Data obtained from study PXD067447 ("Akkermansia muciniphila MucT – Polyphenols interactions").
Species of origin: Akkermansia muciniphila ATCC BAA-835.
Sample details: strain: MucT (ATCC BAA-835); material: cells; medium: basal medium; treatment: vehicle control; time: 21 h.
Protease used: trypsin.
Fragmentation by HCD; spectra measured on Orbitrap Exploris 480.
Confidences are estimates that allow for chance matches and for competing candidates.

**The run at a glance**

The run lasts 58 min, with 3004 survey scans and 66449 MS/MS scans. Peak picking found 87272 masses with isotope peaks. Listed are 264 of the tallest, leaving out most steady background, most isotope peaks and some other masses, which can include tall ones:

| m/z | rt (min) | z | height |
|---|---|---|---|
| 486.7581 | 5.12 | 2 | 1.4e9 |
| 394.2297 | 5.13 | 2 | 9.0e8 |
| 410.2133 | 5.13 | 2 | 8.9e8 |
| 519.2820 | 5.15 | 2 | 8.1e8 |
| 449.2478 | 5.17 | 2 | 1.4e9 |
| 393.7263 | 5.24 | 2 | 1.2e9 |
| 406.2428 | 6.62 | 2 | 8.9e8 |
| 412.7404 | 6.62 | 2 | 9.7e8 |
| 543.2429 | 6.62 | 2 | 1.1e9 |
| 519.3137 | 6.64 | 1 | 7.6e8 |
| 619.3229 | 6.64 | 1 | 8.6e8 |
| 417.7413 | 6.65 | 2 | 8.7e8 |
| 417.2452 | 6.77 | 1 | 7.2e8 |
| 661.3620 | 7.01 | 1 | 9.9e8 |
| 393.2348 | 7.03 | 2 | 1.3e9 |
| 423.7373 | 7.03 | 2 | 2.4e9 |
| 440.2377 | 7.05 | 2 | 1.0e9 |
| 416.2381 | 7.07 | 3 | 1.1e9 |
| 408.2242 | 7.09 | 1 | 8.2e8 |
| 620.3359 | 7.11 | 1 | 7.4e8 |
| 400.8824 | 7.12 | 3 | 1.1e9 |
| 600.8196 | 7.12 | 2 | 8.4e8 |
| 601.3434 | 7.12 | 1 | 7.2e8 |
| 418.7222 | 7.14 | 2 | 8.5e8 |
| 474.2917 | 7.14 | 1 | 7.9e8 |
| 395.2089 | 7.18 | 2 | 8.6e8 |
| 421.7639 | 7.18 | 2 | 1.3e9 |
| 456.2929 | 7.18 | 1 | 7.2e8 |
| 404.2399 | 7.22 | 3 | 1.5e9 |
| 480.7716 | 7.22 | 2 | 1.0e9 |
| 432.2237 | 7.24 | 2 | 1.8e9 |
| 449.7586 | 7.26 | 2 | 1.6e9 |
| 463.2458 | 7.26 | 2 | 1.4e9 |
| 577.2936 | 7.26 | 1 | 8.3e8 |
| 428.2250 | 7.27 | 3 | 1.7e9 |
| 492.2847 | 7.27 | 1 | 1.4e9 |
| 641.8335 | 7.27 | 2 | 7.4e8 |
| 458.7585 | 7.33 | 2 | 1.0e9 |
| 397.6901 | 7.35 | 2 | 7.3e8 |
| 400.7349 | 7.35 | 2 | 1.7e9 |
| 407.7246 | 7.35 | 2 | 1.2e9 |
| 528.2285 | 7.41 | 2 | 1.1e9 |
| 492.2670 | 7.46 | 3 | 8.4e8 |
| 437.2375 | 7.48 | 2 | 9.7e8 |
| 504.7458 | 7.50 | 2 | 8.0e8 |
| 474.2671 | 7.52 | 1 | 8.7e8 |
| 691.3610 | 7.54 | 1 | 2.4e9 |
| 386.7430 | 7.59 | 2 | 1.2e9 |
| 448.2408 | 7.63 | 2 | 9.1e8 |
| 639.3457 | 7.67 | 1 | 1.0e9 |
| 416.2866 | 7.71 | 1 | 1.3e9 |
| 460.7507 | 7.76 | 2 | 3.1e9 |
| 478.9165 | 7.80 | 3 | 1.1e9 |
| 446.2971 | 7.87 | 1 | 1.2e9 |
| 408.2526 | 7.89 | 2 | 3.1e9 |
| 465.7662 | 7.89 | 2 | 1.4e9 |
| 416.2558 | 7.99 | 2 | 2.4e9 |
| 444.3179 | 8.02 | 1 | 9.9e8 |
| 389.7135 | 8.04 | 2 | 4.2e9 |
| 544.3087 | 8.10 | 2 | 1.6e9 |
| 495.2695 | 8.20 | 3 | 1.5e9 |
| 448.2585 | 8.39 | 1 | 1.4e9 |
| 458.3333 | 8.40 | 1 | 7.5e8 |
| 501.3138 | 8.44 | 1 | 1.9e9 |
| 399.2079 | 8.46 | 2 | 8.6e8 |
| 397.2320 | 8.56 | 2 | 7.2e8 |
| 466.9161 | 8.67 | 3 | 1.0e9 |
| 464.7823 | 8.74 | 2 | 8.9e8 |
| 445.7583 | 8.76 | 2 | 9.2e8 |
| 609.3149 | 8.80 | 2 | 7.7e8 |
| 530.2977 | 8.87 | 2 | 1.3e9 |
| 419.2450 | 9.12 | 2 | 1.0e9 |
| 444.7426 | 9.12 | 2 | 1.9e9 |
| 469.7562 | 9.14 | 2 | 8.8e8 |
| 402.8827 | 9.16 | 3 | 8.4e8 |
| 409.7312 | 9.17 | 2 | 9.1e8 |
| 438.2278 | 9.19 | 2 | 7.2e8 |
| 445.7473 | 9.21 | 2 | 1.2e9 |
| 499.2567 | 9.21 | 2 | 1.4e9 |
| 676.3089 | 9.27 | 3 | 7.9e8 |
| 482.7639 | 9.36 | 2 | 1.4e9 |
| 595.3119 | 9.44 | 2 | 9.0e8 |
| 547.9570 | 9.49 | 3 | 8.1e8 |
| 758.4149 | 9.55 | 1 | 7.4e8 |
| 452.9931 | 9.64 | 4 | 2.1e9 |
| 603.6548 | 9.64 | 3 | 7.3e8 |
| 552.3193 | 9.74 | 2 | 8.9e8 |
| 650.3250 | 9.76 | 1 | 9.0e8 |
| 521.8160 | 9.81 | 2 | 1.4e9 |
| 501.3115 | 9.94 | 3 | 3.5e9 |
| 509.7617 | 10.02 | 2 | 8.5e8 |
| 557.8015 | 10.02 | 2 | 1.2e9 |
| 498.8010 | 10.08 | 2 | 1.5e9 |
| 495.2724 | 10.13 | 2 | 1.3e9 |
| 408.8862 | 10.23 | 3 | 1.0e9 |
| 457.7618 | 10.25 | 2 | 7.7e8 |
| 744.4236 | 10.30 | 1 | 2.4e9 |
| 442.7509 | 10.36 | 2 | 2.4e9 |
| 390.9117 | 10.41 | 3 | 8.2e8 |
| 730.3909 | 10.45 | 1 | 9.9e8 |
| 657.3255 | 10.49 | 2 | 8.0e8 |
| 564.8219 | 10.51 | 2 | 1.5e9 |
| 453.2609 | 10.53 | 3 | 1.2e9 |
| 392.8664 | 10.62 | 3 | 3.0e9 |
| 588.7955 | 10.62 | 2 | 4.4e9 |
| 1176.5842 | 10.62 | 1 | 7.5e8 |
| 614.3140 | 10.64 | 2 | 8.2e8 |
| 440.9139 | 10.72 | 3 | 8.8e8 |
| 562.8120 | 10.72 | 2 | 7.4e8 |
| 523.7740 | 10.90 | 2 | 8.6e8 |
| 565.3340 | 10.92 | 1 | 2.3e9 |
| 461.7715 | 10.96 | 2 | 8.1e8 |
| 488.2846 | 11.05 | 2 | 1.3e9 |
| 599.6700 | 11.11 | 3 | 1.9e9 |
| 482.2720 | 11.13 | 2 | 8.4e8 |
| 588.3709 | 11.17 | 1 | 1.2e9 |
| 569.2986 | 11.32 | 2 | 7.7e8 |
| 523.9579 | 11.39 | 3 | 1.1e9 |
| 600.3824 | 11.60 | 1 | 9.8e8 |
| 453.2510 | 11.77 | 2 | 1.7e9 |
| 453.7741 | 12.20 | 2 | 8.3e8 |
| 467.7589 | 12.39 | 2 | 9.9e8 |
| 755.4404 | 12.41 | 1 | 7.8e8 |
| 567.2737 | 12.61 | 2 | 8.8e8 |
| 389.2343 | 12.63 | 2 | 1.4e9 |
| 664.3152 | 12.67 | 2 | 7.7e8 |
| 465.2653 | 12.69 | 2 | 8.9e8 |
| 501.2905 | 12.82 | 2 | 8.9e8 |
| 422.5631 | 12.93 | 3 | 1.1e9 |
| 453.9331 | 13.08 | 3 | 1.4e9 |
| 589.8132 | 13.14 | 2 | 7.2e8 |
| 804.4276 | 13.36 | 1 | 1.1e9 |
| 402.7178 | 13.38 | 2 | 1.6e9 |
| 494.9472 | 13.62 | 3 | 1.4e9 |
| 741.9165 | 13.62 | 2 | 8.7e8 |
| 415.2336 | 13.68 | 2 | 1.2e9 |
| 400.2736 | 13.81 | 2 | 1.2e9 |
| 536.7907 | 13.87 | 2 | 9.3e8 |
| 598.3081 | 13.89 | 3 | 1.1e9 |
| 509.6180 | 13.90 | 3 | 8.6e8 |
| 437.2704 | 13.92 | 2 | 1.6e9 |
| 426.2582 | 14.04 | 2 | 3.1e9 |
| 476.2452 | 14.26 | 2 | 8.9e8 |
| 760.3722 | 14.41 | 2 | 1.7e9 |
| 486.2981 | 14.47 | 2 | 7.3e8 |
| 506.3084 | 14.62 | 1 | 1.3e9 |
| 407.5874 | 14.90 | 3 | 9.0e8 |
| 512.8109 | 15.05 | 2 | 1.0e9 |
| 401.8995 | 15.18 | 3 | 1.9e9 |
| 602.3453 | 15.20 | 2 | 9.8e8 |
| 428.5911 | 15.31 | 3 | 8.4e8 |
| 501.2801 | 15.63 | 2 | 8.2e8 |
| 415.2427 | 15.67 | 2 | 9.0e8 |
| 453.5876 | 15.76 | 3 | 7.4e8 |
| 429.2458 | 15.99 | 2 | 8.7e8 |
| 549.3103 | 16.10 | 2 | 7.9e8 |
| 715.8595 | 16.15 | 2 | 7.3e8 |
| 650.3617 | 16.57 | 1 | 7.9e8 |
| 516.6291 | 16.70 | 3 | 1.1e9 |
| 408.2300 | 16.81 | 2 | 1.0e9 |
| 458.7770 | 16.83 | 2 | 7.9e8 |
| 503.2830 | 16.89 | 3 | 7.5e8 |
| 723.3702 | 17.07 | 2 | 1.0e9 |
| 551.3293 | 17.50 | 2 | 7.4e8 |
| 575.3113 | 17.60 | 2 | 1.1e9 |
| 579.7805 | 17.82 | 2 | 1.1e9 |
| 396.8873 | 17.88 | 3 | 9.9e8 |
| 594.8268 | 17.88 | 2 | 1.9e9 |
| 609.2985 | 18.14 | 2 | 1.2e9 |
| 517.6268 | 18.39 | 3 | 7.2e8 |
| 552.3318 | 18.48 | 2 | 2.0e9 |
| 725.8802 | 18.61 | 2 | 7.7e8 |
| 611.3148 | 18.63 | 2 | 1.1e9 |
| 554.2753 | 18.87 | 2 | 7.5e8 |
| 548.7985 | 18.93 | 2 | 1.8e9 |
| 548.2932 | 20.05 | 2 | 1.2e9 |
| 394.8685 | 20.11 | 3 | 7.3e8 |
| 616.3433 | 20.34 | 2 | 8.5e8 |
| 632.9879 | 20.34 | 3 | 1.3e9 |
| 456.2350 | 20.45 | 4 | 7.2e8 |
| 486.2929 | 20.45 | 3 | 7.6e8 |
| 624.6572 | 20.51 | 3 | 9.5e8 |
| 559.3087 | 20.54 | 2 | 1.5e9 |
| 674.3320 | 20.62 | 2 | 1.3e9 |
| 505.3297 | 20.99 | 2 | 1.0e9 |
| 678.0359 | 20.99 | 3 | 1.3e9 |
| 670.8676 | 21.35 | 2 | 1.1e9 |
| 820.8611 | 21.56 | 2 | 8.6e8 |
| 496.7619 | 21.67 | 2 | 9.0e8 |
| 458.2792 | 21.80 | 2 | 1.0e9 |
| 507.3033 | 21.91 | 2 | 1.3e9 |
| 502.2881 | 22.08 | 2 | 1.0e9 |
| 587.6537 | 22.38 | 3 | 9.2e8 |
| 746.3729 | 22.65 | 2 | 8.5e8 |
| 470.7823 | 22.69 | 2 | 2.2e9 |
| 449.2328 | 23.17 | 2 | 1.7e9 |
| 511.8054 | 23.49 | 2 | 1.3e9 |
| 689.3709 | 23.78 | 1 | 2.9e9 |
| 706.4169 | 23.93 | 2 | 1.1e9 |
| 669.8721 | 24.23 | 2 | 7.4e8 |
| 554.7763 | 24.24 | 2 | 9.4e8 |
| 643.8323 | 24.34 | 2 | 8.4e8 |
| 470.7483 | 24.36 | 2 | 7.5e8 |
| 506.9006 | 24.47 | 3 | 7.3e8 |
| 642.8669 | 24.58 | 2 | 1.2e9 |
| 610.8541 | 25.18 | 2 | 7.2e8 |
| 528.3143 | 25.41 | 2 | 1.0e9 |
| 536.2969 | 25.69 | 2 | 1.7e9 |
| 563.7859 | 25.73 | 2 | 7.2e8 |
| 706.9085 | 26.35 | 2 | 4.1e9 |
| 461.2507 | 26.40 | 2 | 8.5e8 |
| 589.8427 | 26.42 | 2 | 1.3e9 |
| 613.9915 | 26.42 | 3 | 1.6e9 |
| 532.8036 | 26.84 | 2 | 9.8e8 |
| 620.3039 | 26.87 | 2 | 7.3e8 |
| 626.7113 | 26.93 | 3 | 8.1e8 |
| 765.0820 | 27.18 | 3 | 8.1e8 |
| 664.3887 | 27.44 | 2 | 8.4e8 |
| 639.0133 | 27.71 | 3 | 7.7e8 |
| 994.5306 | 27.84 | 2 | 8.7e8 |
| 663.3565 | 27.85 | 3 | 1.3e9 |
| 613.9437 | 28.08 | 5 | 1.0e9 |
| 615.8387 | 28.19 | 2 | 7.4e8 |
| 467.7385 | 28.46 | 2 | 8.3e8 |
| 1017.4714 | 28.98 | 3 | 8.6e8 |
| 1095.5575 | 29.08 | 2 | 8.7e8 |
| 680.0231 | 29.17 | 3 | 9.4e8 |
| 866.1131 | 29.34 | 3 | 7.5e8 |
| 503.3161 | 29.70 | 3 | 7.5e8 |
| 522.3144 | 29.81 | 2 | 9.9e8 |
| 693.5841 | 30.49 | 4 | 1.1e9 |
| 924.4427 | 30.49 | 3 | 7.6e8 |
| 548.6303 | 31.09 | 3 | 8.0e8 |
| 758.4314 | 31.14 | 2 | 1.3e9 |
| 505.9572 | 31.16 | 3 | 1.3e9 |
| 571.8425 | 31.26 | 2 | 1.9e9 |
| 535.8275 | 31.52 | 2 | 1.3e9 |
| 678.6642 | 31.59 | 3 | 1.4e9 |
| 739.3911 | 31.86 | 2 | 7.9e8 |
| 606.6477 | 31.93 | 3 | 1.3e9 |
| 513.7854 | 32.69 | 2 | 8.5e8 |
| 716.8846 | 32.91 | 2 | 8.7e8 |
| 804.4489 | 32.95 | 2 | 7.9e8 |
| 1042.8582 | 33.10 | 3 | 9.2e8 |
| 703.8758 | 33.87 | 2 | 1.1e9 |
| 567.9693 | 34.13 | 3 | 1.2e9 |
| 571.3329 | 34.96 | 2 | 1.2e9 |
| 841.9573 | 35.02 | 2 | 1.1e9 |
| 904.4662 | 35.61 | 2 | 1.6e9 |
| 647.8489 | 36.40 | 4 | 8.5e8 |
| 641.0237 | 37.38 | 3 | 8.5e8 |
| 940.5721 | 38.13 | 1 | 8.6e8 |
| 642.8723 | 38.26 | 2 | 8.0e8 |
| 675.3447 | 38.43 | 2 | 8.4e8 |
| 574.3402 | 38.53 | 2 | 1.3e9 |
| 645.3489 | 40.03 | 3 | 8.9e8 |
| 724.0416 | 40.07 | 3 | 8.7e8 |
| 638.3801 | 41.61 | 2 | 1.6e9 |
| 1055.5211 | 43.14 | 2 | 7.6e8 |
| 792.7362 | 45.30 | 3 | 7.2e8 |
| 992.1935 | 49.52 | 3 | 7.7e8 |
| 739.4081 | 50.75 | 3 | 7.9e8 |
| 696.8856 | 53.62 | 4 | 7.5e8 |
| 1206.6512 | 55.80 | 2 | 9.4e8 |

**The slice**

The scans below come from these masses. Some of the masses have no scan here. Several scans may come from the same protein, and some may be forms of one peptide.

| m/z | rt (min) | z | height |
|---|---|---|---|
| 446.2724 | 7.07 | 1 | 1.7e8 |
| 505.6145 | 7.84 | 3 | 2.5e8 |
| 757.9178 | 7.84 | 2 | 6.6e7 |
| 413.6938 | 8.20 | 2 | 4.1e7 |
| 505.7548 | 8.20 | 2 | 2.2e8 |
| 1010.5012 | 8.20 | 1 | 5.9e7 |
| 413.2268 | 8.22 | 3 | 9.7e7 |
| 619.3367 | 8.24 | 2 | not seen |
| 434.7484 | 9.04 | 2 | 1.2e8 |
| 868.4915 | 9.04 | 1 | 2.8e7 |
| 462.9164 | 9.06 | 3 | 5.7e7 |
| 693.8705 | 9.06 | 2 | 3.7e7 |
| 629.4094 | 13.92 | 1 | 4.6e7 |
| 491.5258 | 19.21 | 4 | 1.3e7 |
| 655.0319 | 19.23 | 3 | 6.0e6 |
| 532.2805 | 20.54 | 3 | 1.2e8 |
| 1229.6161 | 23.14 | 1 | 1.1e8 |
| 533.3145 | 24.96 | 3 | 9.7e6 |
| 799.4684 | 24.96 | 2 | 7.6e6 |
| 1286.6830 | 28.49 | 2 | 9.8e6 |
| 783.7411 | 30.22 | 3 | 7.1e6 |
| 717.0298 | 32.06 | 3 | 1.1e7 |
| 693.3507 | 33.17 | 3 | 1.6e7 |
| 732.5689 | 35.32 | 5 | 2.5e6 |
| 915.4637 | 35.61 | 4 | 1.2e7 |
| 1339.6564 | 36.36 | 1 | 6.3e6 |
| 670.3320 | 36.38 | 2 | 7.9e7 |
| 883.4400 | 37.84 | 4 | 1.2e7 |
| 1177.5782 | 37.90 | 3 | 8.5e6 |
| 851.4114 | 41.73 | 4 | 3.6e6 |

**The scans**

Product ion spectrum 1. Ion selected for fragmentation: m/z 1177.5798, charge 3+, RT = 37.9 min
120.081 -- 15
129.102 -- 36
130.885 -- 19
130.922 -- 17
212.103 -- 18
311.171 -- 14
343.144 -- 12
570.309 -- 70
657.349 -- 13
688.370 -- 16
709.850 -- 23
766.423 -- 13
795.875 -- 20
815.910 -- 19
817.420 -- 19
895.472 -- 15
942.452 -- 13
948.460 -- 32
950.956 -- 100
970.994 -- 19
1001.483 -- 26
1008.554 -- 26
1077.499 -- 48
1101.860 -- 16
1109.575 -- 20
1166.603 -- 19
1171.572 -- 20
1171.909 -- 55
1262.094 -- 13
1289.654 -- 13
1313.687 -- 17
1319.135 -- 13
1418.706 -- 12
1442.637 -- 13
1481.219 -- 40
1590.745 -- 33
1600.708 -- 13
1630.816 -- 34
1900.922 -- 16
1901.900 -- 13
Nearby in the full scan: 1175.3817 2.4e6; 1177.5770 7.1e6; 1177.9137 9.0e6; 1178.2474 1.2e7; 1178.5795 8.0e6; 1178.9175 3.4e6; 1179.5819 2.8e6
First choice: KVGPGMPVEITGFSETPNVGDELVEMENERAAK (90%)
Peak annotations: 688.370 [y6], 817.420 [y7], 948.460 [y8], 1077.499 [y9], 1289.654 [y11], 1418.706 [y12], 709.850 [y12 2+], 1590.745 [y14], 795.875 [y14 2+], 1900.922 [y17], 950.956 [y17 2+], 1001.483 [y18 2+], 1262.094 [y23 2+], 1481.219 [y27 2+], 1101.860 [y31 3+], 570.309 [b6], 766.423 [b8], 895.472 [b9], 1008.554 [b10], 1313.687 [b13], 657.349 [b13 2+], 1630.816 [b16], 815.910 [b16 2+], 970.994 [b19 2+], 129.102 [y1-H2O], 942.452 [y17-NH3 2+], 1171.572 [precursor-H2O 3+], 1171.909 [precursor-NH3 3+], 212.103 [internal PN], 311.171 [internal PNV], 343.144 [internal GPGM], 120.081 [immonium F]

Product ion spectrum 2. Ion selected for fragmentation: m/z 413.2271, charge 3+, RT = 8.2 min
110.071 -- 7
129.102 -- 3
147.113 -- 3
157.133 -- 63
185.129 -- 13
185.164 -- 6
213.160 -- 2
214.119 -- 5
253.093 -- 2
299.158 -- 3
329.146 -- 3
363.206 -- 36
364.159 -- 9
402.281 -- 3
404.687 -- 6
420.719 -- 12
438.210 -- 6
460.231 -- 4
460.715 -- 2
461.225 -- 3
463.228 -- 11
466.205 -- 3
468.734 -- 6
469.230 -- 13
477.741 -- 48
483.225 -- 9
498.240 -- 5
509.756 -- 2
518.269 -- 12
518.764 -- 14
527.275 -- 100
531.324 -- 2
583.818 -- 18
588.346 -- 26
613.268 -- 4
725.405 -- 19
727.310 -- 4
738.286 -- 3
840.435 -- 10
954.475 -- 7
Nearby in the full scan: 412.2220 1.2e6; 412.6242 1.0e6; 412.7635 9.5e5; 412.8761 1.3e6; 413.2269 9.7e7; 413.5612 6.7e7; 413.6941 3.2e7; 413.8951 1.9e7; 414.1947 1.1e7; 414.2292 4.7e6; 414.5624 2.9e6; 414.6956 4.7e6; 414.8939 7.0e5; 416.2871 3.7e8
First choice: ALVNDHGERVK (99%)
Peak annotations: 147.113 [y1], 402.281 [y3], 531.324 [y4], 588.346 [y5], 725.405 [y6], 363.206 [y6 2+], 840.435 [y7], 420.719 [y7 2+], 954.475 [y8], 477.741 [y8 2+], 527.275 [y9 2+], 583.818 [y10 2+], 185.129 [b2], 129.102 [y1-H2O], 468.734 [y8-H2O 2+], 469.230 [y8-NH3 2+], 518.269 [y9-H2O 2+], 518.764 [y9-NH3 2+], 157.133 [a2], 185.164 [internal LV-CO], 213.160 [internal LV], 214.119 [internal VN], 253.093 [internal DH], 329.146 [internal VND], 466.205 [internal VNDH], 110.071 [immonium H]

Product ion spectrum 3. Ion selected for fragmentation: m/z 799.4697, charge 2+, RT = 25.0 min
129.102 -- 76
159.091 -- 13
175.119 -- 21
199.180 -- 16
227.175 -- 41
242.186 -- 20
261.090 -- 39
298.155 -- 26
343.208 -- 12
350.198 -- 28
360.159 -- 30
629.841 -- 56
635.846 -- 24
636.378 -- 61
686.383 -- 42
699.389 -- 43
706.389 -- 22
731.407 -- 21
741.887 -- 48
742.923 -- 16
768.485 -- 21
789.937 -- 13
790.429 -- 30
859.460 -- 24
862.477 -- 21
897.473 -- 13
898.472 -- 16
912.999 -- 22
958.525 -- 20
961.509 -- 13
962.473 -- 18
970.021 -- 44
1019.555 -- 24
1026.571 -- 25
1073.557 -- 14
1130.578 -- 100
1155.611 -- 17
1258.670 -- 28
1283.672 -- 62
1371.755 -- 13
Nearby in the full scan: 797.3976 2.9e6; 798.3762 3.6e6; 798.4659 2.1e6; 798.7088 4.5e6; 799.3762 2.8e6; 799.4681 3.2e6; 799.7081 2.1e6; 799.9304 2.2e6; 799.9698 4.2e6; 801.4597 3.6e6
First choice: ILLKGDVQGSVEAIR (99%)
Peak annotations: 175.119 [y1], 731.407 [y7], 859.460 [y8], 958.525 [y9], 1073.557 [y10], 1130.578 [y11], 1258.670 [y12], 629.841 [y12 2+], 1371.755 [y13], 686.383 [y13 2+], 742.923 [y14 2+], 227.175 [b2], 199.180 [a2]

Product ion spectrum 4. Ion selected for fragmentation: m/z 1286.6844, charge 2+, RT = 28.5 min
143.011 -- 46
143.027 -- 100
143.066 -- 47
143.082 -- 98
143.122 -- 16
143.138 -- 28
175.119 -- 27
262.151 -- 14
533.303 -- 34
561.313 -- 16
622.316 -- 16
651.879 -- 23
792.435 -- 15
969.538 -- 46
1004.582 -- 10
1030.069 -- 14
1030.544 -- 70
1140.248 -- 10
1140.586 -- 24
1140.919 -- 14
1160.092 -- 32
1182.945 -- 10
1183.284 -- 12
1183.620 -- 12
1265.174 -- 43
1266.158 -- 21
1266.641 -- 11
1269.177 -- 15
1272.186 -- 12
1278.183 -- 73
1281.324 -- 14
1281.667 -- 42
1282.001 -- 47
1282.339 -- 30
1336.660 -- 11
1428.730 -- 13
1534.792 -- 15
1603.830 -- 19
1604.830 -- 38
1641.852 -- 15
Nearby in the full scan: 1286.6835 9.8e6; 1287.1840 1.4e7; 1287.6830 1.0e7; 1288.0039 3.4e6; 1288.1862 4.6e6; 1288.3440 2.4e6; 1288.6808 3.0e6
First choice: ASIIEARVEPGTGSSATAIVESGTIR (60%) or anything else (40%)
Peak annotations: 175.119 [y1], 533.303 [y5], 1603.830 [y17], 969.538 [b9], 1281.667 [b13], 1278.183 [precursor-NH3 2+]

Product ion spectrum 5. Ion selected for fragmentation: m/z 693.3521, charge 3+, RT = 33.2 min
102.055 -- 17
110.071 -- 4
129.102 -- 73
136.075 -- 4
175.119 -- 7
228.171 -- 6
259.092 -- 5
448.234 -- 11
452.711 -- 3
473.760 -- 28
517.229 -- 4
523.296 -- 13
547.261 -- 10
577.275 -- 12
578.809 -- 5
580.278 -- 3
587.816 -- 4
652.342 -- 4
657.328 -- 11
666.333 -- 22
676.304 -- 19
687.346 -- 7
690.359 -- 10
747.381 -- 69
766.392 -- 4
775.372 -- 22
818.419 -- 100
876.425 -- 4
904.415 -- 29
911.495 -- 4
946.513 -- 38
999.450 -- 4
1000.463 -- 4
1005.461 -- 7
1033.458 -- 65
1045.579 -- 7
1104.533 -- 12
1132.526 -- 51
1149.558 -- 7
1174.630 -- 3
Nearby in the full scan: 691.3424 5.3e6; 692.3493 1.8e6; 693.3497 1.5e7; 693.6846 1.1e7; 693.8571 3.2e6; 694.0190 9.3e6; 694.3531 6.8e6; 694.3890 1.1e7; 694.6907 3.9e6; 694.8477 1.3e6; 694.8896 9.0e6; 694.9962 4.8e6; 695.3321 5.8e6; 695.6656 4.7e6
First choice: RFQDEVEEVKAGLECGIR (99%)
Peak annotations: 175.119 [y1], 448.234 [y4], 577.275 [y5], 690.359 [y6], 747.381 [y7], 818.419 [y8], 946.513 [y9], 473.760 [y9 2+], 1045.579 [y10], 523.296 [y10 2+], 1174.630 [y11], 587.816 [y11 2+], 652.342 [y12 2+], 766.392 [y14 2+], 547.261 [b4], 676.304 [b5], 775.372 [b6], 904.415 [b7], 452.711 [b7 2+], 1033.458 [b8], 517.229 [b8 2+], 1132.526 [b9], 666.333 [b11 2+], 578.809 [y11-H2O 2+], 657.328 [b11-H2O 2+], 876.425 [a7], 1005.461 [a8], 1104.533 [a9], 687.346 [precursor-H2O 3+], 228.171 [internal VK], 259.092 [internal EE], 102.055 [immonium E]

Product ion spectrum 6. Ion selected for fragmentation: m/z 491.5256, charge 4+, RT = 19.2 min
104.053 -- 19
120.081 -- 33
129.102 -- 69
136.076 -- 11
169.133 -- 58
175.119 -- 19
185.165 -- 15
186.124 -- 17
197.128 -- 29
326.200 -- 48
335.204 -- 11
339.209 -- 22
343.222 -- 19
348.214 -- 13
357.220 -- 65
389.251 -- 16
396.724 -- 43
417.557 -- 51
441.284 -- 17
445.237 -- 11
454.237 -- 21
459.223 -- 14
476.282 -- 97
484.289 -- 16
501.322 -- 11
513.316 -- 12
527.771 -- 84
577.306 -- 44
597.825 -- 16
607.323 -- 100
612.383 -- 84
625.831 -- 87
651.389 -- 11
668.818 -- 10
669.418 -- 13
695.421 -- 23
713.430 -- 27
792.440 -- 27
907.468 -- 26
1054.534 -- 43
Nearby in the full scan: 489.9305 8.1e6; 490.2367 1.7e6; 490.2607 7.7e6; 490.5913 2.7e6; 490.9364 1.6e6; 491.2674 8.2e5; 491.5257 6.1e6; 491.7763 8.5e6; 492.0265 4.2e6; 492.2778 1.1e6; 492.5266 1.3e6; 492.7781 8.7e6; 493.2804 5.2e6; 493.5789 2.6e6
First choice: VIRDKTPVFDGKMSTLR (99%)
Peak annotations: 175.119 [y1], 389.251 [y3], 476.282 [y4], 607.323 [y5], 792.440 [y7], 396.724 [y7 2+], 907.468 [y8], 454.237 [y8 2+], 1054.534 [y9], 527.771 [y9 2+], 577.306 [y10 2+], 625.831 [y11 2+], 417.557 [y11 3+], 484.289 [b4], 612.383 [b5], 713.430 [b6], 357.220 [b6 2+], 186.124 [y3-H2O 2+], 445.237 [y8-H2O 2+], 695.421 [b6-H2O], 348.214 [b6-H2O 2+], 185.165 [a2], 169.133 [internal PV-CO], 197.128 [internal PV], 459.223 [internal PVFD], 513.316 [internal IRDK], 104.053 [immonium M], 120.081 [immonium F]

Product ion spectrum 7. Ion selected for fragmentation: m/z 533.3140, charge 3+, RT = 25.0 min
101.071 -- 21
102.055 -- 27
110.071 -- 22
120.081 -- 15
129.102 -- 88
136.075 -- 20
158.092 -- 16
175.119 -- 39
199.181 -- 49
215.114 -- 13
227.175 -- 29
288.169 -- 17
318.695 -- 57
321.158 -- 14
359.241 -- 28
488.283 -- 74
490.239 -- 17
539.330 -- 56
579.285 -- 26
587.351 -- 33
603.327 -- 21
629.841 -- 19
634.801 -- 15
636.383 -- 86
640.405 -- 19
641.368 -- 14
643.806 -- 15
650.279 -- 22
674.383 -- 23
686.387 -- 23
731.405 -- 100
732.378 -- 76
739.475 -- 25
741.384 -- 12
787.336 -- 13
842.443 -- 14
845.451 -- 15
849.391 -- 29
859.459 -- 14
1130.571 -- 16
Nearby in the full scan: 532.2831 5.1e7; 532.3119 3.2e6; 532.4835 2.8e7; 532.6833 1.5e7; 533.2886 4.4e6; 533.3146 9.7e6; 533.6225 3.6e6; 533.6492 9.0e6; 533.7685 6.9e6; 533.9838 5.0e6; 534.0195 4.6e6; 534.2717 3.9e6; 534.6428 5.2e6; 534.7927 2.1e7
Same neutral mass as scan 3, in a different charge state and at about the same time. Recurring here: scan 3's b2, y1, y7, y8, y11, y12 2+ and y13 2+.
First choice: ILLKGDVQGSVEAIR (99%)
Peak annotations: 175.119 [y1], 359.241 [y3], 488.283 [y4], 587.351 [y5], 674.383 [y6], 731.405 [y7], 859.459 [y8], 1130.571 [y11], 629.841 [y12 2+], 686.387 [y13 2+], 227.175 [b2], 640.405 [b6], 739.475 [b7], 158.092 [y1-NH3], 842.443 [y8-NH3], 199.181 [a2], 101.071 [immonium Q], 102.055 [immonium E]

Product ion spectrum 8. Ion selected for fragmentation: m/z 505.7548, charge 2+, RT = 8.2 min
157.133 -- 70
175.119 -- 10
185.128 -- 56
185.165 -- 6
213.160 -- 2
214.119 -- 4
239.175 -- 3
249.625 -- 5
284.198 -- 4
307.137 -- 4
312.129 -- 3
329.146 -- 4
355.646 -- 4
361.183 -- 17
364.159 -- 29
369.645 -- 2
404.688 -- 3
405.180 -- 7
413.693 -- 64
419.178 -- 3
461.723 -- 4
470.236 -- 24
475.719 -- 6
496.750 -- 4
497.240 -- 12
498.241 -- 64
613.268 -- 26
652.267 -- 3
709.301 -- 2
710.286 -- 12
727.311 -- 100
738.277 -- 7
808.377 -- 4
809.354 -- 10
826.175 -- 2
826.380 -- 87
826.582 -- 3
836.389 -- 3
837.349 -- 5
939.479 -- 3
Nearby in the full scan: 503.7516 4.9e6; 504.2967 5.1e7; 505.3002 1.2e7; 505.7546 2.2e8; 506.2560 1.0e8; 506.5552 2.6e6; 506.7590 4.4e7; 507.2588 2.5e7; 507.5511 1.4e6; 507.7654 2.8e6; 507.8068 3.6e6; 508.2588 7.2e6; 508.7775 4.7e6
Compared with scan 2, the neutral mass is about 227.16 Da lighter. Shared peaks include that scan's b2. Moved by the same mass, divided by the ion's charge: that scan's y3 to 175.119 (y1 here), y5 to 361.183 (y3 here), y6 to 498.241 (y4 here), y6 2+ to 249.625 (y4 2+ here), y7 to 613.268 (y5 here).
First choice: ALVNDHGER (99%)
Peak annotations: 175.119 [y1], 361.183 [y3], 498.241 [y4], 249.625 [y4 2+], 613.268 [y5], 307.137 [y5 2+], 727.311 [y6], 364.159 [y6 2+], 826.380 [y7], 413.693 [y7 2+], 470.236 [y8 2+], 185.128 [b2], 284.198 [b3], 836.389 [b8], 709.301 [y6-H2O], 710.286 [y6-NH3], 355.646 [y6-NH3 2+], 809.354 [y7-NH3], 404.688 [y7-H2O 2+], 405.180 [y7-NH3 2+], 461.723 [y8-NH3 2+], 157.133 [a2], 496.750 [precursor-H2O 2+], 497.240 [precursor-NH3 2+], 185.165 [internal LV-CO], 213.160 [internal LV], 214.119 [internal VN], 329.146 [internal VND]

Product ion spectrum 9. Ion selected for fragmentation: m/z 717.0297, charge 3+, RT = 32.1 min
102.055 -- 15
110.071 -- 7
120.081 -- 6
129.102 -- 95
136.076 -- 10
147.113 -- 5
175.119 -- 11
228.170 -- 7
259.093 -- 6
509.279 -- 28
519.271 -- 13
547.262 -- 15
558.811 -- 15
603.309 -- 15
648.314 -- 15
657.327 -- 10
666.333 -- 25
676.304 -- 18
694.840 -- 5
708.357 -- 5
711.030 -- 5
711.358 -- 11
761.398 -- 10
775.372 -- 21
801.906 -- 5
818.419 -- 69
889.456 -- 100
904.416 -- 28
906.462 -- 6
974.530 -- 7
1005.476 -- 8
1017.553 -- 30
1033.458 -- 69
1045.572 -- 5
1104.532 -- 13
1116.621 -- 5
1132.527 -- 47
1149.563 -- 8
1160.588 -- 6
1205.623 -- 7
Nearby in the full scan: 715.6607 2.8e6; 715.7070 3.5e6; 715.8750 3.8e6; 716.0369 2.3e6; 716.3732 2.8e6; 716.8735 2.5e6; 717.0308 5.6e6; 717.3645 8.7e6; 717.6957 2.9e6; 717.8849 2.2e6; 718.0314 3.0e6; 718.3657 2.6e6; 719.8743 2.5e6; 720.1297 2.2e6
Against scan 5, the neutral mass is about 71.03 Da heavier. Recurring here: scan 5's b4, b5, b6, b7, b8, b9, b11 2+ and y1. Moved by the same mass: that scan's y4 to 519.271, y5 to 648.314, y6 to 761.398, y7 to 818.419, y8 to 889.456.
First choice: RFQDEVEEVKAGLEC(+71.04)GIR (70%) or anything else (30%)
Peak annotations: 175.119 [y1], 519.271 [y4], 648.314 [y5], 761.398 [y6], 818.419 [y7], 889.456 [y8], 1017.553 [y9], 509.279 [y9 2+], 1116.621 [y10], 558.811 [y10 2+], 801.906 [y14 2+], 547.262 [b4], 676.304 [b5], 775.372 [b6], 904.416 [b7], 1033.458 [b8], 1132.527 [b9], 666.333 [b11 2+], 694.840 [b12 2+], 657.327 [b11-H2O 2+], 1104.532 [a9], 711.030 [precursor-H2O 3+], 711.358 [precursor-NH3 3+], 228.170 [internal VK], 259.093 [internal EE], 102.055 [immonium E], 120.081 [immonium F]

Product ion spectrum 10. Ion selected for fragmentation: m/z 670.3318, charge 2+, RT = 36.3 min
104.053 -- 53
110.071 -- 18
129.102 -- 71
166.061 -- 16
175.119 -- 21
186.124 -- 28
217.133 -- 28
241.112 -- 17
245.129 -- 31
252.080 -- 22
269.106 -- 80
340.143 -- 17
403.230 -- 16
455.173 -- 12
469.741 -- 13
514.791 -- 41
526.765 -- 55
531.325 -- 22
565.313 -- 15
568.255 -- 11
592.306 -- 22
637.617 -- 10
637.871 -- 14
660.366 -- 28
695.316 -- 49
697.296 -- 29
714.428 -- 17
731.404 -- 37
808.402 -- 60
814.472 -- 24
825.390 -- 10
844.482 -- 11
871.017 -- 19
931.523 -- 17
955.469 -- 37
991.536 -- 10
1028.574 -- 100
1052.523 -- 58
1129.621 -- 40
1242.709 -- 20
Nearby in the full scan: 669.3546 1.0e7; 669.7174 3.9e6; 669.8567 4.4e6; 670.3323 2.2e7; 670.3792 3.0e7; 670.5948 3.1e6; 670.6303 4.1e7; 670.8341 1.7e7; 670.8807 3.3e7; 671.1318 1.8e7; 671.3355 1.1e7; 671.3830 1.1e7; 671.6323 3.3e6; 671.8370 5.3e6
First choice: VGMPFICGPYAGK (90%)
Peak annotations: 592.306 [y6], 695.316 [y7], 808.402 [y8], 955.469 [y9], 1052.523 [y10], 526.765 [y10 2+], 186.124 [y2-H2O], 129.102 [a2], 104.053 [immonium M]
Probably co-isolated: MHADLEKLLSLGKITPSLAEKLDR (4+), giving 175.119 [y1], 269.106 [b2], 340.143 [b3], 403.230 [y3], 455.173 [b4], 531.325 [y4], 568.255 [b5], 660.366 [y5], 697.296 [b6], 731.404 [y6], 825.390 [b7], 844.482 [y7], 931.523 [y8], 1028.574 [y9], 1129.621 [y10], 1242.709 [y11]

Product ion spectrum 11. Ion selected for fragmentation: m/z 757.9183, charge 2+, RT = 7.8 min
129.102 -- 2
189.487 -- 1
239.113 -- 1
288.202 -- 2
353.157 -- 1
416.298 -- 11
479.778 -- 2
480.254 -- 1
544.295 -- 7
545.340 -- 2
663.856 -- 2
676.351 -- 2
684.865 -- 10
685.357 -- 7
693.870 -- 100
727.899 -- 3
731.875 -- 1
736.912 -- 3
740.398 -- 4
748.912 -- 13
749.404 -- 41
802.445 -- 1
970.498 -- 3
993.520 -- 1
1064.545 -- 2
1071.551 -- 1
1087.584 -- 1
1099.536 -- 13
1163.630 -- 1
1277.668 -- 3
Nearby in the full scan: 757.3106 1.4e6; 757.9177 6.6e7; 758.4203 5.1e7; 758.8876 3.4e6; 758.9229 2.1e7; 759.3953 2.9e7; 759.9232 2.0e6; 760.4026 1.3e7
First choice: KLGEERQEELRK (99%)
Peak annotations: 416.298 [y3], 545.340 [y4], 802.445 [y6], 479.778 [y7 2+], 1087.584 [y8], 544.295 [y8 2+], 693.870 [y11 2+], 970.498 [b8], 1099.536 [b9], 684.865 [b11 2+], 129.102 [y1-H2O], 685.357 [y11-NH3 2+], 676.351 [b11-NH3 2+], 748.912 [precursor-H2O 2+], 749.404 [precursor-NH3 2+]
Probably co-isolated: THNVAAQTTTMGKR (2+), giving 239.113 [b2], 353.157 [b3], 993.520 [y9], 1064.545 [y10], 1277.668 [y12]

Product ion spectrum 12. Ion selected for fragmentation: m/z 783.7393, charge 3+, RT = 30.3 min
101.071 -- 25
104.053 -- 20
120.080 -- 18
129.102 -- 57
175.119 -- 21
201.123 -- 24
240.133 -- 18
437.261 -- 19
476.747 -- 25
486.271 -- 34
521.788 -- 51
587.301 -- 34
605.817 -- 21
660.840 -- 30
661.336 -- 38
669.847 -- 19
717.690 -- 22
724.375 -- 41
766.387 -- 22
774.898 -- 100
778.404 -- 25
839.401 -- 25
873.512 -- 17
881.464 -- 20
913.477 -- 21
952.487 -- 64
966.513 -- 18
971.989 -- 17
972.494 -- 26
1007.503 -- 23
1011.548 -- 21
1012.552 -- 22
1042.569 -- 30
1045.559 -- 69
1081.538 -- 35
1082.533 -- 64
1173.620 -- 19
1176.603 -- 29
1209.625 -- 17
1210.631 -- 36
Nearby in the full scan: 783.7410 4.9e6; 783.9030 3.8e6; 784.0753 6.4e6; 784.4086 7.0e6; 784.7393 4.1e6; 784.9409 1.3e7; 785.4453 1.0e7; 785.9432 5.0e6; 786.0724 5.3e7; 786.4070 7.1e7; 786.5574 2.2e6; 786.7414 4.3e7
First choice: KARMEELLAMMGDGTQKAQLK (90%)
Peak annotations: 873.512 [y8], 437.261 [y8 2+], 1045.559 [y10], 1176.603 [y11], 486.271 [b8 2+], 1042.569 [b9], 521.788 [b9 2+], 1173.620 [b10], 587.301 [b10 2+], 129.102 [y1-H2O], 101.071 [immonium Q], 104.053 [immonium M]
Probably co-isolated: EVQKEIDWYLSR (2+), giving 175.119 [y1], 724.375 [y5], 839.401 [y6], 952.487 [y7], 1209.625 [y9]

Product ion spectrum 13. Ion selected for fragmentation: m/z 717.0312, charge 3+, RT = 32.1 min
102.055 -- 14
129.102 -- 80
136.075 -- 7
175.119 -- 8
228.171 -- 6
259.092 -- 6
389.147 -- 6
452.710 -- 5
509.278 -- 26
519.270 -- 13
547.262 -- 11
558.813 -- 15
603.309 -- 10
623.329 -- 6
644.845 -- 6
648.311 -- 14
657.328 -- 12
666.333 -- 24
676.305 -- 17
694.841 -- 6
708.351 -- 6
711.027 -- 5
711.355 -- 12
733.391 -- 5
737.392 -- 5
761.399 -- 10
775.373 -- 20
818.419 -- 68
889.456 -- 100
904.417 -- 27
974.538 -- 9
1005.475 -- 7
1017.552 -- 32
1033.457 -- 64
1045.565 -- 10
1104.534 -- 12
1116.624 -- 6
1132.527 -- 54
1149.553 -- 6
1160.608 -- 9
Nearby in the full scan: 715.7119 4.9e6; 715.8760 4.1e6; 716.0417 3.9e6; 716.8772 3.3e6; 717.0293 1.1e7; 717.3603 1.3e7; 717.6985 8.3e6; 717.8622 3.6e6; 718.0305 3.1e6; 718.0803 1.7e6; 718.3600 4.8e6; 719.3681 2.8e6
Against scan 5, this peptide measures about 71.04 Da heavier. The peaks in common include scan 5's b5, b6, b7, b7 2+, b8, b9, b11 2+ and y1. Moved by the same mass: that scan's y4 to 519.270, y5 to 648.311, y6 to 761.399, y7 to 818.419, y8 to 889.456.
First choice: RFQDEVEEVKAGLEC(+71.04)GIR (70%) or anything else (30%)
Peak annotations: 175.119 [y1], 519.270 [y4], 648.311 [y5], 761.399 [y6], 818.419 [y7], 889.456 [y8], 1017.552 [y9], 509.278 [y9 2+], 1116.624 [y10], 558.813 [y10 2+], 623.329 [y11 2+], 737.392 [y13 2+], 547.262 [b4], 676.305 [b5], 775.373 [b6], 904.417 [b7], 452.710 [b7 2+], 1033.457 [b8], 1132.527 [b9], 666.333 [b11 2+], 694.841 [b12 2+], 657.328 [b11-H2O 2+], 1104.534 [a9], 711.027 [precursor-H2O 3+], 711.355 [precursor-NH3 3+], 228.171 [internal VK], 259.092 [internal EE], 102.055 [immonium E]

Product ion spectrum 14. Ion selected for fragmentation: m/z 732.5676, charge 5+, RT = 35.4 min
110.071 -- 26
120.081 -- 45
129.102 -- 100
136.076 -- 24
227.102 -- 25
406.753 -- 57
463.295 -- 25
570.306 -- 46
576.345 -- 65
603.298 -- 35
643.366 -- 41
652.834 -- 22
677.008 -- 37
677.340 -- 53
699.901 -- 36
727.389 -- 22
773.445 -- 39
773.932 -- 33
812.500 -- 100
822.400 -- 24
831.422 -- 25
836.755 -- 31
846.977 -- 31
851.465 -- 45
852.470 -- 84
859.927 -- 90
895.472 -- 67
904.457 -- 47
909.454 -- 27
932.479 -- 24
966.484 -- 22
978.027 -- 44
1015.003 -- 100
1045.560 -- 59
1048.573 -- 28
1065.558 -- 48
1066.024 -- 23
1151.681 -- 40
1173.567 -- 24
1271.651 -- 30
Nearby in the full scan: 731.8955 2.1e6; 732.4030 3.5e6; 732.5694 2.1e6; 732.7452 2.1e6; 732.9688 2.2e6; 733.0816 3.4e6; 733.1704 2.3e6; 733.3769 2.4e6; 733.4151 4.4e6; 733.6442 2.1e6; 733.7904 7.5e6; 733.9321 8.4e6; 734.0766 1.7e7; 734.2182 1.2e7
Compared with scan 1, this peptide measures about 128.08 Da heavier. The peaks in common include that scan's b6 and b9. Moved by the same mass, divided by the ion's charge: that scan's y14 2+ to 859.927 (y15 2+ here), y17 2+ to 1015.003 (y18 2+ here).
First choice: KVGPGMPVEITGFSETPNVGDELVEMENERAAKK (90%)
Peak annotations: 603.298 [y10 2+], 652.834 [y11 2+], 831.422 [y14 2+], 859.927 [y15 2+], 909.454 [y16 2+], 966.484 [y17 2+], 1015.003 [y18 2+], 677.008 [y18 3+], 1173.567 [y21 2+], 570.306 [b6], 895.472 [b9], 129.102 [y1-H2O], 822.400 [y14-H2O 2+], 120.081 [immonium F], 677.340 [y18 3+ isotope]
Probably co-isolated: KIFEDLEGLPEIPEKVALR (3+), giving 812.500 [y7], 932.479 [b8], 1045.560 [b9], 1151.681 [y10], 1271.651 [b11]

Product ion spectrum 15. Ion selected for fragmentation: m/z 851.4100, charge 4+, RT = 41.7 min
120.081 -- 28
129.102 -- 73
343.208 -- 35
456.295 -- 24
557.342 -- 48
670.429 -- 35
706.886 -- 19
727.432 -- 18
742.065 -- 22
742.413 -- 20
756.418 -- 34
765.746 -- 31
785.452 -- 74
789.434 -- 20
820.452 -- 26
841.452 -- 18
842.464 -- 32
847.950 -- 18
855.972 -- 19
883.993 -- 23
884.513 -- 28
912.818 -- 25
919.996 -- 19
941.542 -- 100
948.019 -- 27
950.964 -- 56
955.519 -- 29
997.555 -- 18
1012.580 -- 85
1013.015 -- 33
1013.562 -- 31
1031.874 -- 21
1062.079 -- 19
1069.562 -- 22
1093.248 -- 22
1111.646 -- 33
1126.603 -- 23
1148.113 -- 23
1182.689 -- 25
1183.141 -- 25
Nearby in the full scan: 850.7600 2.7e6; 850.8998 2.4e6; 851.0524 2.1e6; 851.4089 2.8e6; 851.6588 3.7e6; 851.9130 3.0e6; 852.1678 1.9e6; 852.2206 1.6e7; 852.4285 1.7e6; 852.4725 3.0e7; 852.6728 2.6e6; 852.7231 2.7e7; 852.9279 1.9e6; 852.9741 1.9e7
First choice: VGPGMPVEITGFSETPNVGDELVEMENERAAK (60%) or anything else (40%)
Peak annotations: 950.964 [y17 2+], 129.102 [a2], 120.081 [immonium F]
Probably co-isolated: KAITEALDAKLEEVQAQADKAAVAGVDLTLPAR (4+), giving 343.208 [y3], 456.295 [y4], 557.342 [y5], 670.429 [y6], 727.432 [b7], 785.452 [y7], 842.464 [b8], 941.542 [y9], 1012.580 [y10], 1111.646 [y11], 1182.689 [y12]

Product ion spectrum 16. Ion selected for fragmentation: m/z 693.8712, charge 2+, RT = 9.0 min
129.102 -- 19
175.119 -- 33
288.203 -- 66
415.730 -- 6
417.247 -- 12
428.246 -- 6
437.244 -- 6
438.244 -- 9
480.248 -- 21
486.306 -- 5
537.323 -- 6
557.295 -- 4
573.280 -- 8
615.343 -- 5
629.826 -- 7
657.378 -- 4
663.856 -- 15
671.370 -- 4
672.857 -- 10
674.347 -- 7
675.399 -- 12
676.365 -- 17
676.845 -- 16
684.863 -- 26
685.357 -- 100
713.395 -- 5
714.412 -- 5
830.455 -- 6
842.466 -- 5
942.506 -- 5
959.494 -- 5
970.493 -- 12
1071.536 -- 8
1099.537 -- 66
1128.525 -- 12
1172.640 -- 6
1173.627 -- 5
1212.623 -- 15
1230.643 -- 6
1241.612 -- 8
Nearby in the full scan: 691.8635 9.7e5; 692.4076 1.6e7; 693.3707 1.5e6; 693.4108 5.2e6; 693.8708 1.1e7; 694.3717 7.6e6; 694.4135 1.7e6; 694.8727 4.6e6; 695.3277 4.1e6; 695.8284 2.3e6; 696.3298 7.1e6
Against scan 11, the neutral mass is about 128.09 Da lighter. The peaks in common include that scan's b8 and b9. Moved by the same mass, divided by the ion's charge: scan 11's y3 to 288.203 (y2 here), y4 to 417.247 (y3 here), y6 to 674.347 (y5 here), y7 2+ to 415.730 (y6 2+ here), y8 to 959.494 (y7 here).
First choice: KLGEERQEELR (99%)
Peak annotations: 175.119 [y1], 288.203 [y2], 417.247 [y3], 674.347 [y5], 830.455 [y6], 415.730 [y6 2+], 959.494 [y7], 480.248 [y7 2+], 573.280 [y9 2+], 629.826 [y10 2+], 428.246 [b4], 557.295 [b5], 713.395 [b6], 970.493 [b8], 1099.537 [b9], 1212.623 [b10], 1128.525 [y9-NH3], 1241.612 [y10-NH3], 942.506 [a8], 1071.536 [a9], 684.863 [precursor-H2O 2+], 685.357 [precursor-NH3 2+]

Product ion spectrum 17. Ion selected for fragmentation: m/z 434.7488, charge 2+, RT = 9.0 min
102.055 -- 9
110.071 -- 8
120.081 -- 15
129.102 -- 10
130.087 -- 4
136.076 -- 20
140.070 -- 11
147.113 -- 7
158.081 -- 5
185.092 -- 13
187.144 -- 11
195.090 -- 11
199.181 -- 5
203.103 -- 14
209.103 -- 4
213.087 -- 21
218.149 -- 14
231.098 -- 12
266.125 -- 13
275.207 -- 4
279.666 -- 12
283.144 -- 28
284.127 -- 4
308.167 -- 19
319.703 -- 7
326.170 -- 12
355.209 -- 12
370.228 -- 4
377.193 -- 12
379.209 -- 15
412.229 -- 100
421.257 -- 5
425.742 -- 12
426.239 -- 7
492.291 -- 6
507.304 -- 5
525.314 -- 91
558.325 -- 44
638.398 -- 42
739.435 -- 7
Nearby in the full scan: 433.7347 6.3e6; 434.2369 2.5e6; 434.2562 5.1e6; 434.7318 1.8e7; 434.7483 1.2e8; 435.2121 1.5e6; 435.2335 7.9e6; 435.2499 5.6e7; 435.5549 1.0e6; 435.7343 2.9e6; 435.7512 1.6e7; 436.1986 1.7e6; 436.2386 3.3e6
First choice: ETIIGHAK (99%)
Peak annotations: 147.113 [y1], 218.149 [y2], 355.209 [y3], 412.229 [y4], 525.314 [y5], 638.398 [y6], 319.703 [y6 2+], 370.228 [y7 2+], 231.098 [b2], 129.102 [y1-H2O], 130.087 [y1-NH3], 213.087 [b2-H2O], 102.055 [a1], 203.103 [a2], 425.742 [precursor-H2O 2+], 426.239 [precursor-NH3 2+], 209.103 [internal HA], 266.125 [internal GHA], 379.209 [internal IGHA], 421.257 [internal IIGH], 110.071 [immonium H]

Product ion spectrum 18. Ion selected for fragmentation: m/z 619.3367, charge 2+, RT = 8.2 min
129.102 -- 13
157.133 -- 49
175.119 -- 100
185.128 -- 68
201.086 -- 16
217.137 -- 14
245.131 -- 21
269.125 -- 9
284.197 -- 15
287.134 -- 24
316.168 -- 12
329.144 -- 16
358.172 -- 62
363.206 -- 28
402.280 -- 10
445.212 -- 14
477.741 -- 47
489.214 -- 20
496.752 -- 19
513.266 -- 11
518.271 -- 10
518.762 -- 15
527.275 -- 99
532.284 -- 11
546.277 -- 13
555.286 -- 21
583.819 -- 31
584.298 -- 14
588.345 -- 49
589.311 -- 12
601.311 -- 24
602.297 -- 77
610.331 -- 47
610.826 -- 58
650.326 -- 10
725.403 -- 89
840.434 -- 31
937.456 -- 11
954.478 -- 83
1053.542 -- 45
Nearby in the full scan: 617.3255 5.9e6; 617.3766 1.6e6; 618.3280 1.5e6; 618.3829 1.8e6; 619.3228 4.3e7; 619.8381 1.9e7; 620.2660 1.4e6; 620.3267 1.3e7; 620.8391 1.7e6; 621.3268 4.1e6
Same neutral mass as scan 2, at another charge and at about the same time. Recurring here: that scan's y5, y6, y6 2+, y7, y8, y8 2+, y9 2+ and y10 2+.
First choice: ALVNDHGERVK (99%)
Peak annotations: 402.280 [y3], 588.345 [y5], 725.403 [y6], 363.206 [y6 2+], 840.434 [y7], 954.478 [y8], 477.741 [y8 2+], 1053.542 [y9], 527.275 [y9 2+], 583.819 [y10 2+], 185.128 [b2], 284.197 [b3], 513.266 [b5], 650.326 [b6], 496.752 [b9 2+], 129.102 [y1-H2O], 937.456 [y8-NH3], 518.271 [y9-H2O 2+], 518.762 [y9-NH3 2+], 157.133 [a2], 610.331 [precursor-H2O 2+], 610.826 [precursor-NH3 2+], 329.144 [internal VND]

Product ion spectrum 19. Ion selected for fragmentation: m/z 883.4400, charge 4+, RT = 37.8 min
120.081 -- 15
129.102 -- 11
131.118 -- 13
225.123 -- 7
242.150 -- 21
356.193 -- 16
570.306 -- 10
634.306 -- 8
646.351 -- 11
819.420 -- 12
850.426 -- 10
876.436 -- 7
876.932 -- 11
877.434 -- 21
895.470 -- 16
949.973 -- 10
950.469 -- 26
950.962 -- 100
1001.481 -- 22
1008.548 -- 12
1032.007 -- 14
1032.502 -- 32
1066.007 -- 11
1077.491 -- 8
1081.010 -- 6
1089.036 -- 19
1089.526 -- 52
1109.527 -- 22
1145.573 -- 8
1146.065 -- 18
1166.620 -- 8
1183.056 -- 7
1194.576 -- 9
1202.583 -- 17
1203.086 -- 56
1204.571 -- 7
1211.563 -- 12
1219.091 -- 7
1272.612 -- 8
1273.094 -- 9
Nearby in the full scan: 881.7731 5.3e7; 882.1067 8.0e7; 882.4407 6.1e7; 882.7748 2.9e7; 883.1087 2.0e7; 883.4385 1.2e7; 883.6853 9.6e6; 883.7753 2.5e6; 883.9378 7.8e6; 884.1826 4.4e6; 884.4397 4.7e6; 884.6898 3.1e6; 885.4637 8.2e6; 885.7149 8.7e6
The same neutral mass as scan 1, in a different charge state and at about the same time. Recurring here: scan 1's b6, b9, b10, y9, y17 2+ and y18 2+.
First choice: KVGPGMPVEITGFSETPNVGDELVEMENERAAK (90%)
Peak annotations: 1077.491 [y9], 950.962 [y17 2+], 634.306 [y17 3+], 1001.481 [y18 2+], 1066.007 [y19 2+], 1109.527 [y20 2+], 1183.056 [y21 2+], 1211.563 [y22 2+], 570.306 [b6], 895.470 [b9], 1008.548 [b10], 1166.620 [b12], 129.102 [y1-H2O], 1272.612 [y11-NH3], 1219.091 [b24-NH3 2+], 120.081 [immonium F]

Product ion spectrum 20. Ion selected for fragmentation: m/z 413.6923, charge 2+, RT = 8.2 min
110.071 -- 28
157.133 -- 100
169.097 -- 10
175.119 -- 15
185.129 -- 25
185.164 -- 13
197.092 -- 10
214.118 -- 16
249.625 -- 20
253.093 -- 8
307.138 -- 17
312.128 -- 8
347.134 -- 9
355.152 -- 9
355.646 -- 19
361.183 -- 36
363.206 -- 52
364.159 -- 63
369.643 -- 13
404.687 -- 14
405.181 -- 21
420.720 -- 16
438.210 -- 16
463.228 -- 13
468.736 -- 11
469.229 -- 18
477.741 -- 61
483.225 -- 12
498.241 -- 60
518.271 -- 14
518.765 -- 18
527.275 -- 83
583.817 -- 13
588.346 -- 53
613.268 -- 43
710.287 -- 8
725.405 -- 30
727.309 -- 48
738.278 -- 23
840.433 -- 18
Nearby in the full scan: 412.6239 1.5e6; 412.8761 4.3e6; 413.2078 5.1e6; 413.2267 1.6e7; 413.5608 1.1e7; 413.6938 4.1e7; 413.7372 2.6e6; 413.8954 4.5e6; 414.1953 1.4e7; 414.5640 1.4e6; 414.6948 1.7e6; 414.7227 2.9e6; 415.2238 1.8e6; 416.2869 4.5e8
Compared with scan 8, this peptide measures about 184.12 Da lighter. The two peak together, so the shorter may have broken off the longer in the ion source. Recurring here: scan 8's y1, y3, y4, y4 2+, y5, y5 2+, y6 and y6 2+.
First choice: VNDHGER (99%)
Peak annotations: 175.119 [y1], 361.183 [y3], 498.241 [y4], 249.625 [y4 2+], 613.268 [y5], 307.138 [y5 2+], 727.309 [y6], 364.159 [y6 2+], 214.118 [b2], 710.287 [y6-NH3], 355.152 [y6-H2O 2+], 355.646 [y6-NH3 2+], 197.092 [b2-NH3], 404.687 [precursor-H2O 2+], 405.181 [precursor-NH3 2+], 253.093 [internal DH], 110.071 [immonium H]

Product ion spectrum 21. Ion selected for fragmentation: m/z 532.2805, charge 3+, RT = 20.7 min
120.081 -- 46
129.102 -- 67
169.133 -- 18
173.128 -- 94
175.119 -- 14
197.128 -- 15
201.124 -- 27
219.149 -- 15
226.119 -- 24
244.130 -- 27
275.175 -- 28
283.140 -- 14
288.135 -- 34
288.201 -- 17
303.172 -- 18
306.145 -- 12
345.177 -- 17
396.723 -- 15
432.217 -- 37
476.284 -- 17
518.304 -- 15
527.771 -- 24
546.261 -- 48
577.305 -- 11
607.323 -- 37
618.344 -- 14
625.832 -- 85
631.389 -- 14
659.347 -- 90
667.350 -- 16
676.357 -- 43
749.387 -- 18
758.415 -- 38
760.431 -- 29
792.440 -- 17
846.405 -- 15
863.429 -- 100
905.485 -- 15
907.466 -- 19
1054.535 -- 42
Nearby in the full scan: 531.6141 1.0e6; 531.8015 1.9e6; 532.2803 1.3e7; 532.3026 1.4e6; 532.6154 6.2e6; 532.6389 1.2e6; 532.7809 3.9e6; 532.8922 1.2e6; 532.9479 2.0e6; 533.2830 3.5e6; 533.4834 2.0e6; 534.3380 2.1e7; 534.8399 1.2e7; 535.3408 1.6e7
Compared with scan 6, this peptide measures about 368.25 Da lighter. The peaks in common include that scan's y5, y7, y7 2+, y8, y9, y9 2+, y10 2+ and y11 2+. Shifted by that mass: that scan's b5 to 244.130 (b2 here), b6 to 345.177 (b3 here).
First choice: DKTPVFDGKMSTLR (99%)
Peak annotations: 175.119 [y1], 288.201 [y2], 476.284 [y4], 607.323 [y5], 792.440 [y7], 396.723 [y7 2+], 907.466 [y8], 1054.535 [y9], 527.771 [y9 2+], 577.305 [y10 2+], 625.832 [y11 2+], 676.357 [y12 2+], 244.130 [b2], 345.177 [b3], 667.350 [y12-H2O 2+], 226.119 [b2-H2O], 120.081 [immonium F]

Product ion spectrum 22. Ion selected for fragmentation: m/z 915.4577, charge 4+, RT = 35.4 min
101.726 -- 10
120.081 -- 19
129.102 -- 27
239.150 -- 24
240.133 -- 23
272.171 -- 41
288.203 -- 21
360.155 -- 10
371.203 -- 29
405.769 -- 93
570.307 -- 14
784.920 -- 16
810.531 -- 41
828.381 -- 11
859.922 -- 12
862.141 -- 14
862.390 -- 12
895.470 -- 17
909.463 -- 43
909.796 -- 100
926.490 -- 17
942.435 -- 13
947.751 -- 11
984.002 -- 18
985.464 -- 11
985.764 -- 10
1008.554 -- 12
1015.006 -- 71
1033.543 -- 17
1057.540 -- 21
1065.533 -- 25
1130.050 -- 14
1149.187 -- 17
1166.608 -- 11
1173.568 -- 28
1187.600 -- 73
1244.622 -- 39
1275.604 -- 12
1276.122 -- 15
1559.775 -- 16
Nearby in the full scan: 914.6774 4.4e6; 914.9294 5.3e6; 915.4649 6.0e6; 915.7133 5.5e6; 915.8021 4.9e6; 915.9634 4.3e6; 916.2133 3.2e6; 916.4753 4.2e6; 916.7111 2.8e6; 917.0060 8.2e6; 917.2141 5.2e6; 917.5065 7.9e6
The same neutral mass as scan 14, at another charge and at about the same time. Shared peaks include scan 14's b6, b9, y15 2+, y16 2+, y18 2+ and y21 2+.
First choice: KVGPGMPVEITGFSETPNVGDELVEMENERAAKK (90%)
Peak annotations: 859.922 [y15 2+], 909.463 [y16 2+], 1015.006 [y18 2+], 1065.533 [y19 2+], 1130.050 [y20 2+], 1173.568 [y21 2+], 1275.604 [y23 2+], 570.307 [b6], 895.470 [b9], 1008.554 [b10], 129.102 [y1-H2O], 120.081 [immonium F]

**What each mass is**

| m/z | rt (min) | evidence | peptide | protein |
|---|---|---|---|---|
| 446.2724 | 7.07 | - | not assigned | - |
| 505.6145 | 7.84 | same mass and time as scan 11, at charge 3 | KLGEERQEELRK | infB |
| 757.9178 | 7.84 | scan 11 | KLGEERQEELRK | infB |
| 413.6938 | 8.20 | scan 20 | VNDHGER | infB |
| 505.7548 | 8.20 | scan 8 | ALVNDHGER | infB |
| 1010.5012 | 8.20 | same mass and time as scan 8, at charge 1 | ALVNDHGER | infB |
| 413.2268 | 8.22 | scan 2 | ALVNDHGERVK | infB |
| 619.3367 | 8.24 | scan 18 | ALVNDHGERVK | infB |
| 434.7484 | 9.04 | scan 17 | ETIIGHAK | infB |
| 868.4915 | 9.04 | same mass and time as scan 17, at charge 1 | ETIIGHAK | infB |
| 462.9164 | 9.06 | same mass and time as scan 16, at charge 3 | KLGEERQEELR | infB |
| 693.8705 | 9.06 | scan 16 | KLGEERQEELR | infB |
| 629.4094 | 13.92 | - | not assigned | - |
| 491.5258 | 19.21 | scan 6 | VIRDKTPVFDGKMSTLR | infB |
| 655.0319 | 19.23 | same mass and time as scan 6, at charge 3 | VIRDKTPVFDGKMSTLR | infB |
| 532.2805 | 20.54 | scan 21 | DKTPVFDGKMSTLR | infB |
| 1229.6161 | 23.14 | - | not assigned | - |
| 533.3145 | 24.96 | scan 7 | ILLKGDVQGSVEAIR | infB |
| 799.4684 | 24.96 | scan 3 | ILLKGDVQGSVEAIR | infB |
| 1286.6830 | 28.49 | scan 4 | ASIIEARVEPGTGSSATAIVESGTIR (uncertain) | infB, if the peptide is right |
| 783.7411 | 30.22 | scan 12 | KARMEELLAMMGDGTQKAQLK | infB |
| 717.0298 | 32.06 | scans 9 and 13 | RFQDEVEEVKAGLEC(+71.04)GIR (uncertain) | infB, if the peptide is right |
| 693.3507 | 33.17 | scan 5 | RFQDEVEEVKAGLECGIR | infB |
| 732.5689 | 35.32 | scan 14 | KVGPGMPVEITGFSETPNVGDELVEMENERAAKK | infB |
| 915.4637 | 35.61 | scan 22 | KVGPGMPVEITGFSETPNVGDELVEMENERAAKK | infB |
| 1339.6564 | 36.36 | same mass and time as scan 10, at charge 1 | VGMPFICGPYAGK | infB |
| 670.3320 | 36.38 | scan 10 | VGMPFICGPYAGK | infB |
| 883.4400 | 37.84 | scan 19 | KVGPGMPVEITGFSETPNVGDELVEMENERAAK | infB |
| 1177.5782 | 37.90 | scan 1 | KVGPGMPVEITGFSETPNVGDELVEMENERAAK | infB |
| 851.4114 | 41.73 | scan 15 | VGPGMPVEITGFSETPNVGDELVEMENERAAK (uncertain) | infB, if the peptide is right |

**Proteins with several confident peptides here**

- Scans 1, 2, 3, 5, 6, 7, 8, 10, 11, 12, 14, 16, 17, 18, 19, 20, 21 and 22: 14 peptides of Translation initiation factor IF-2 (infB, B2UQQ3). These scans cover residues 387-399, 402-457, 465-500, 587-594 and 624-658 of its 683 residues. Scans 4, 9, 13 and 15 may belong here too.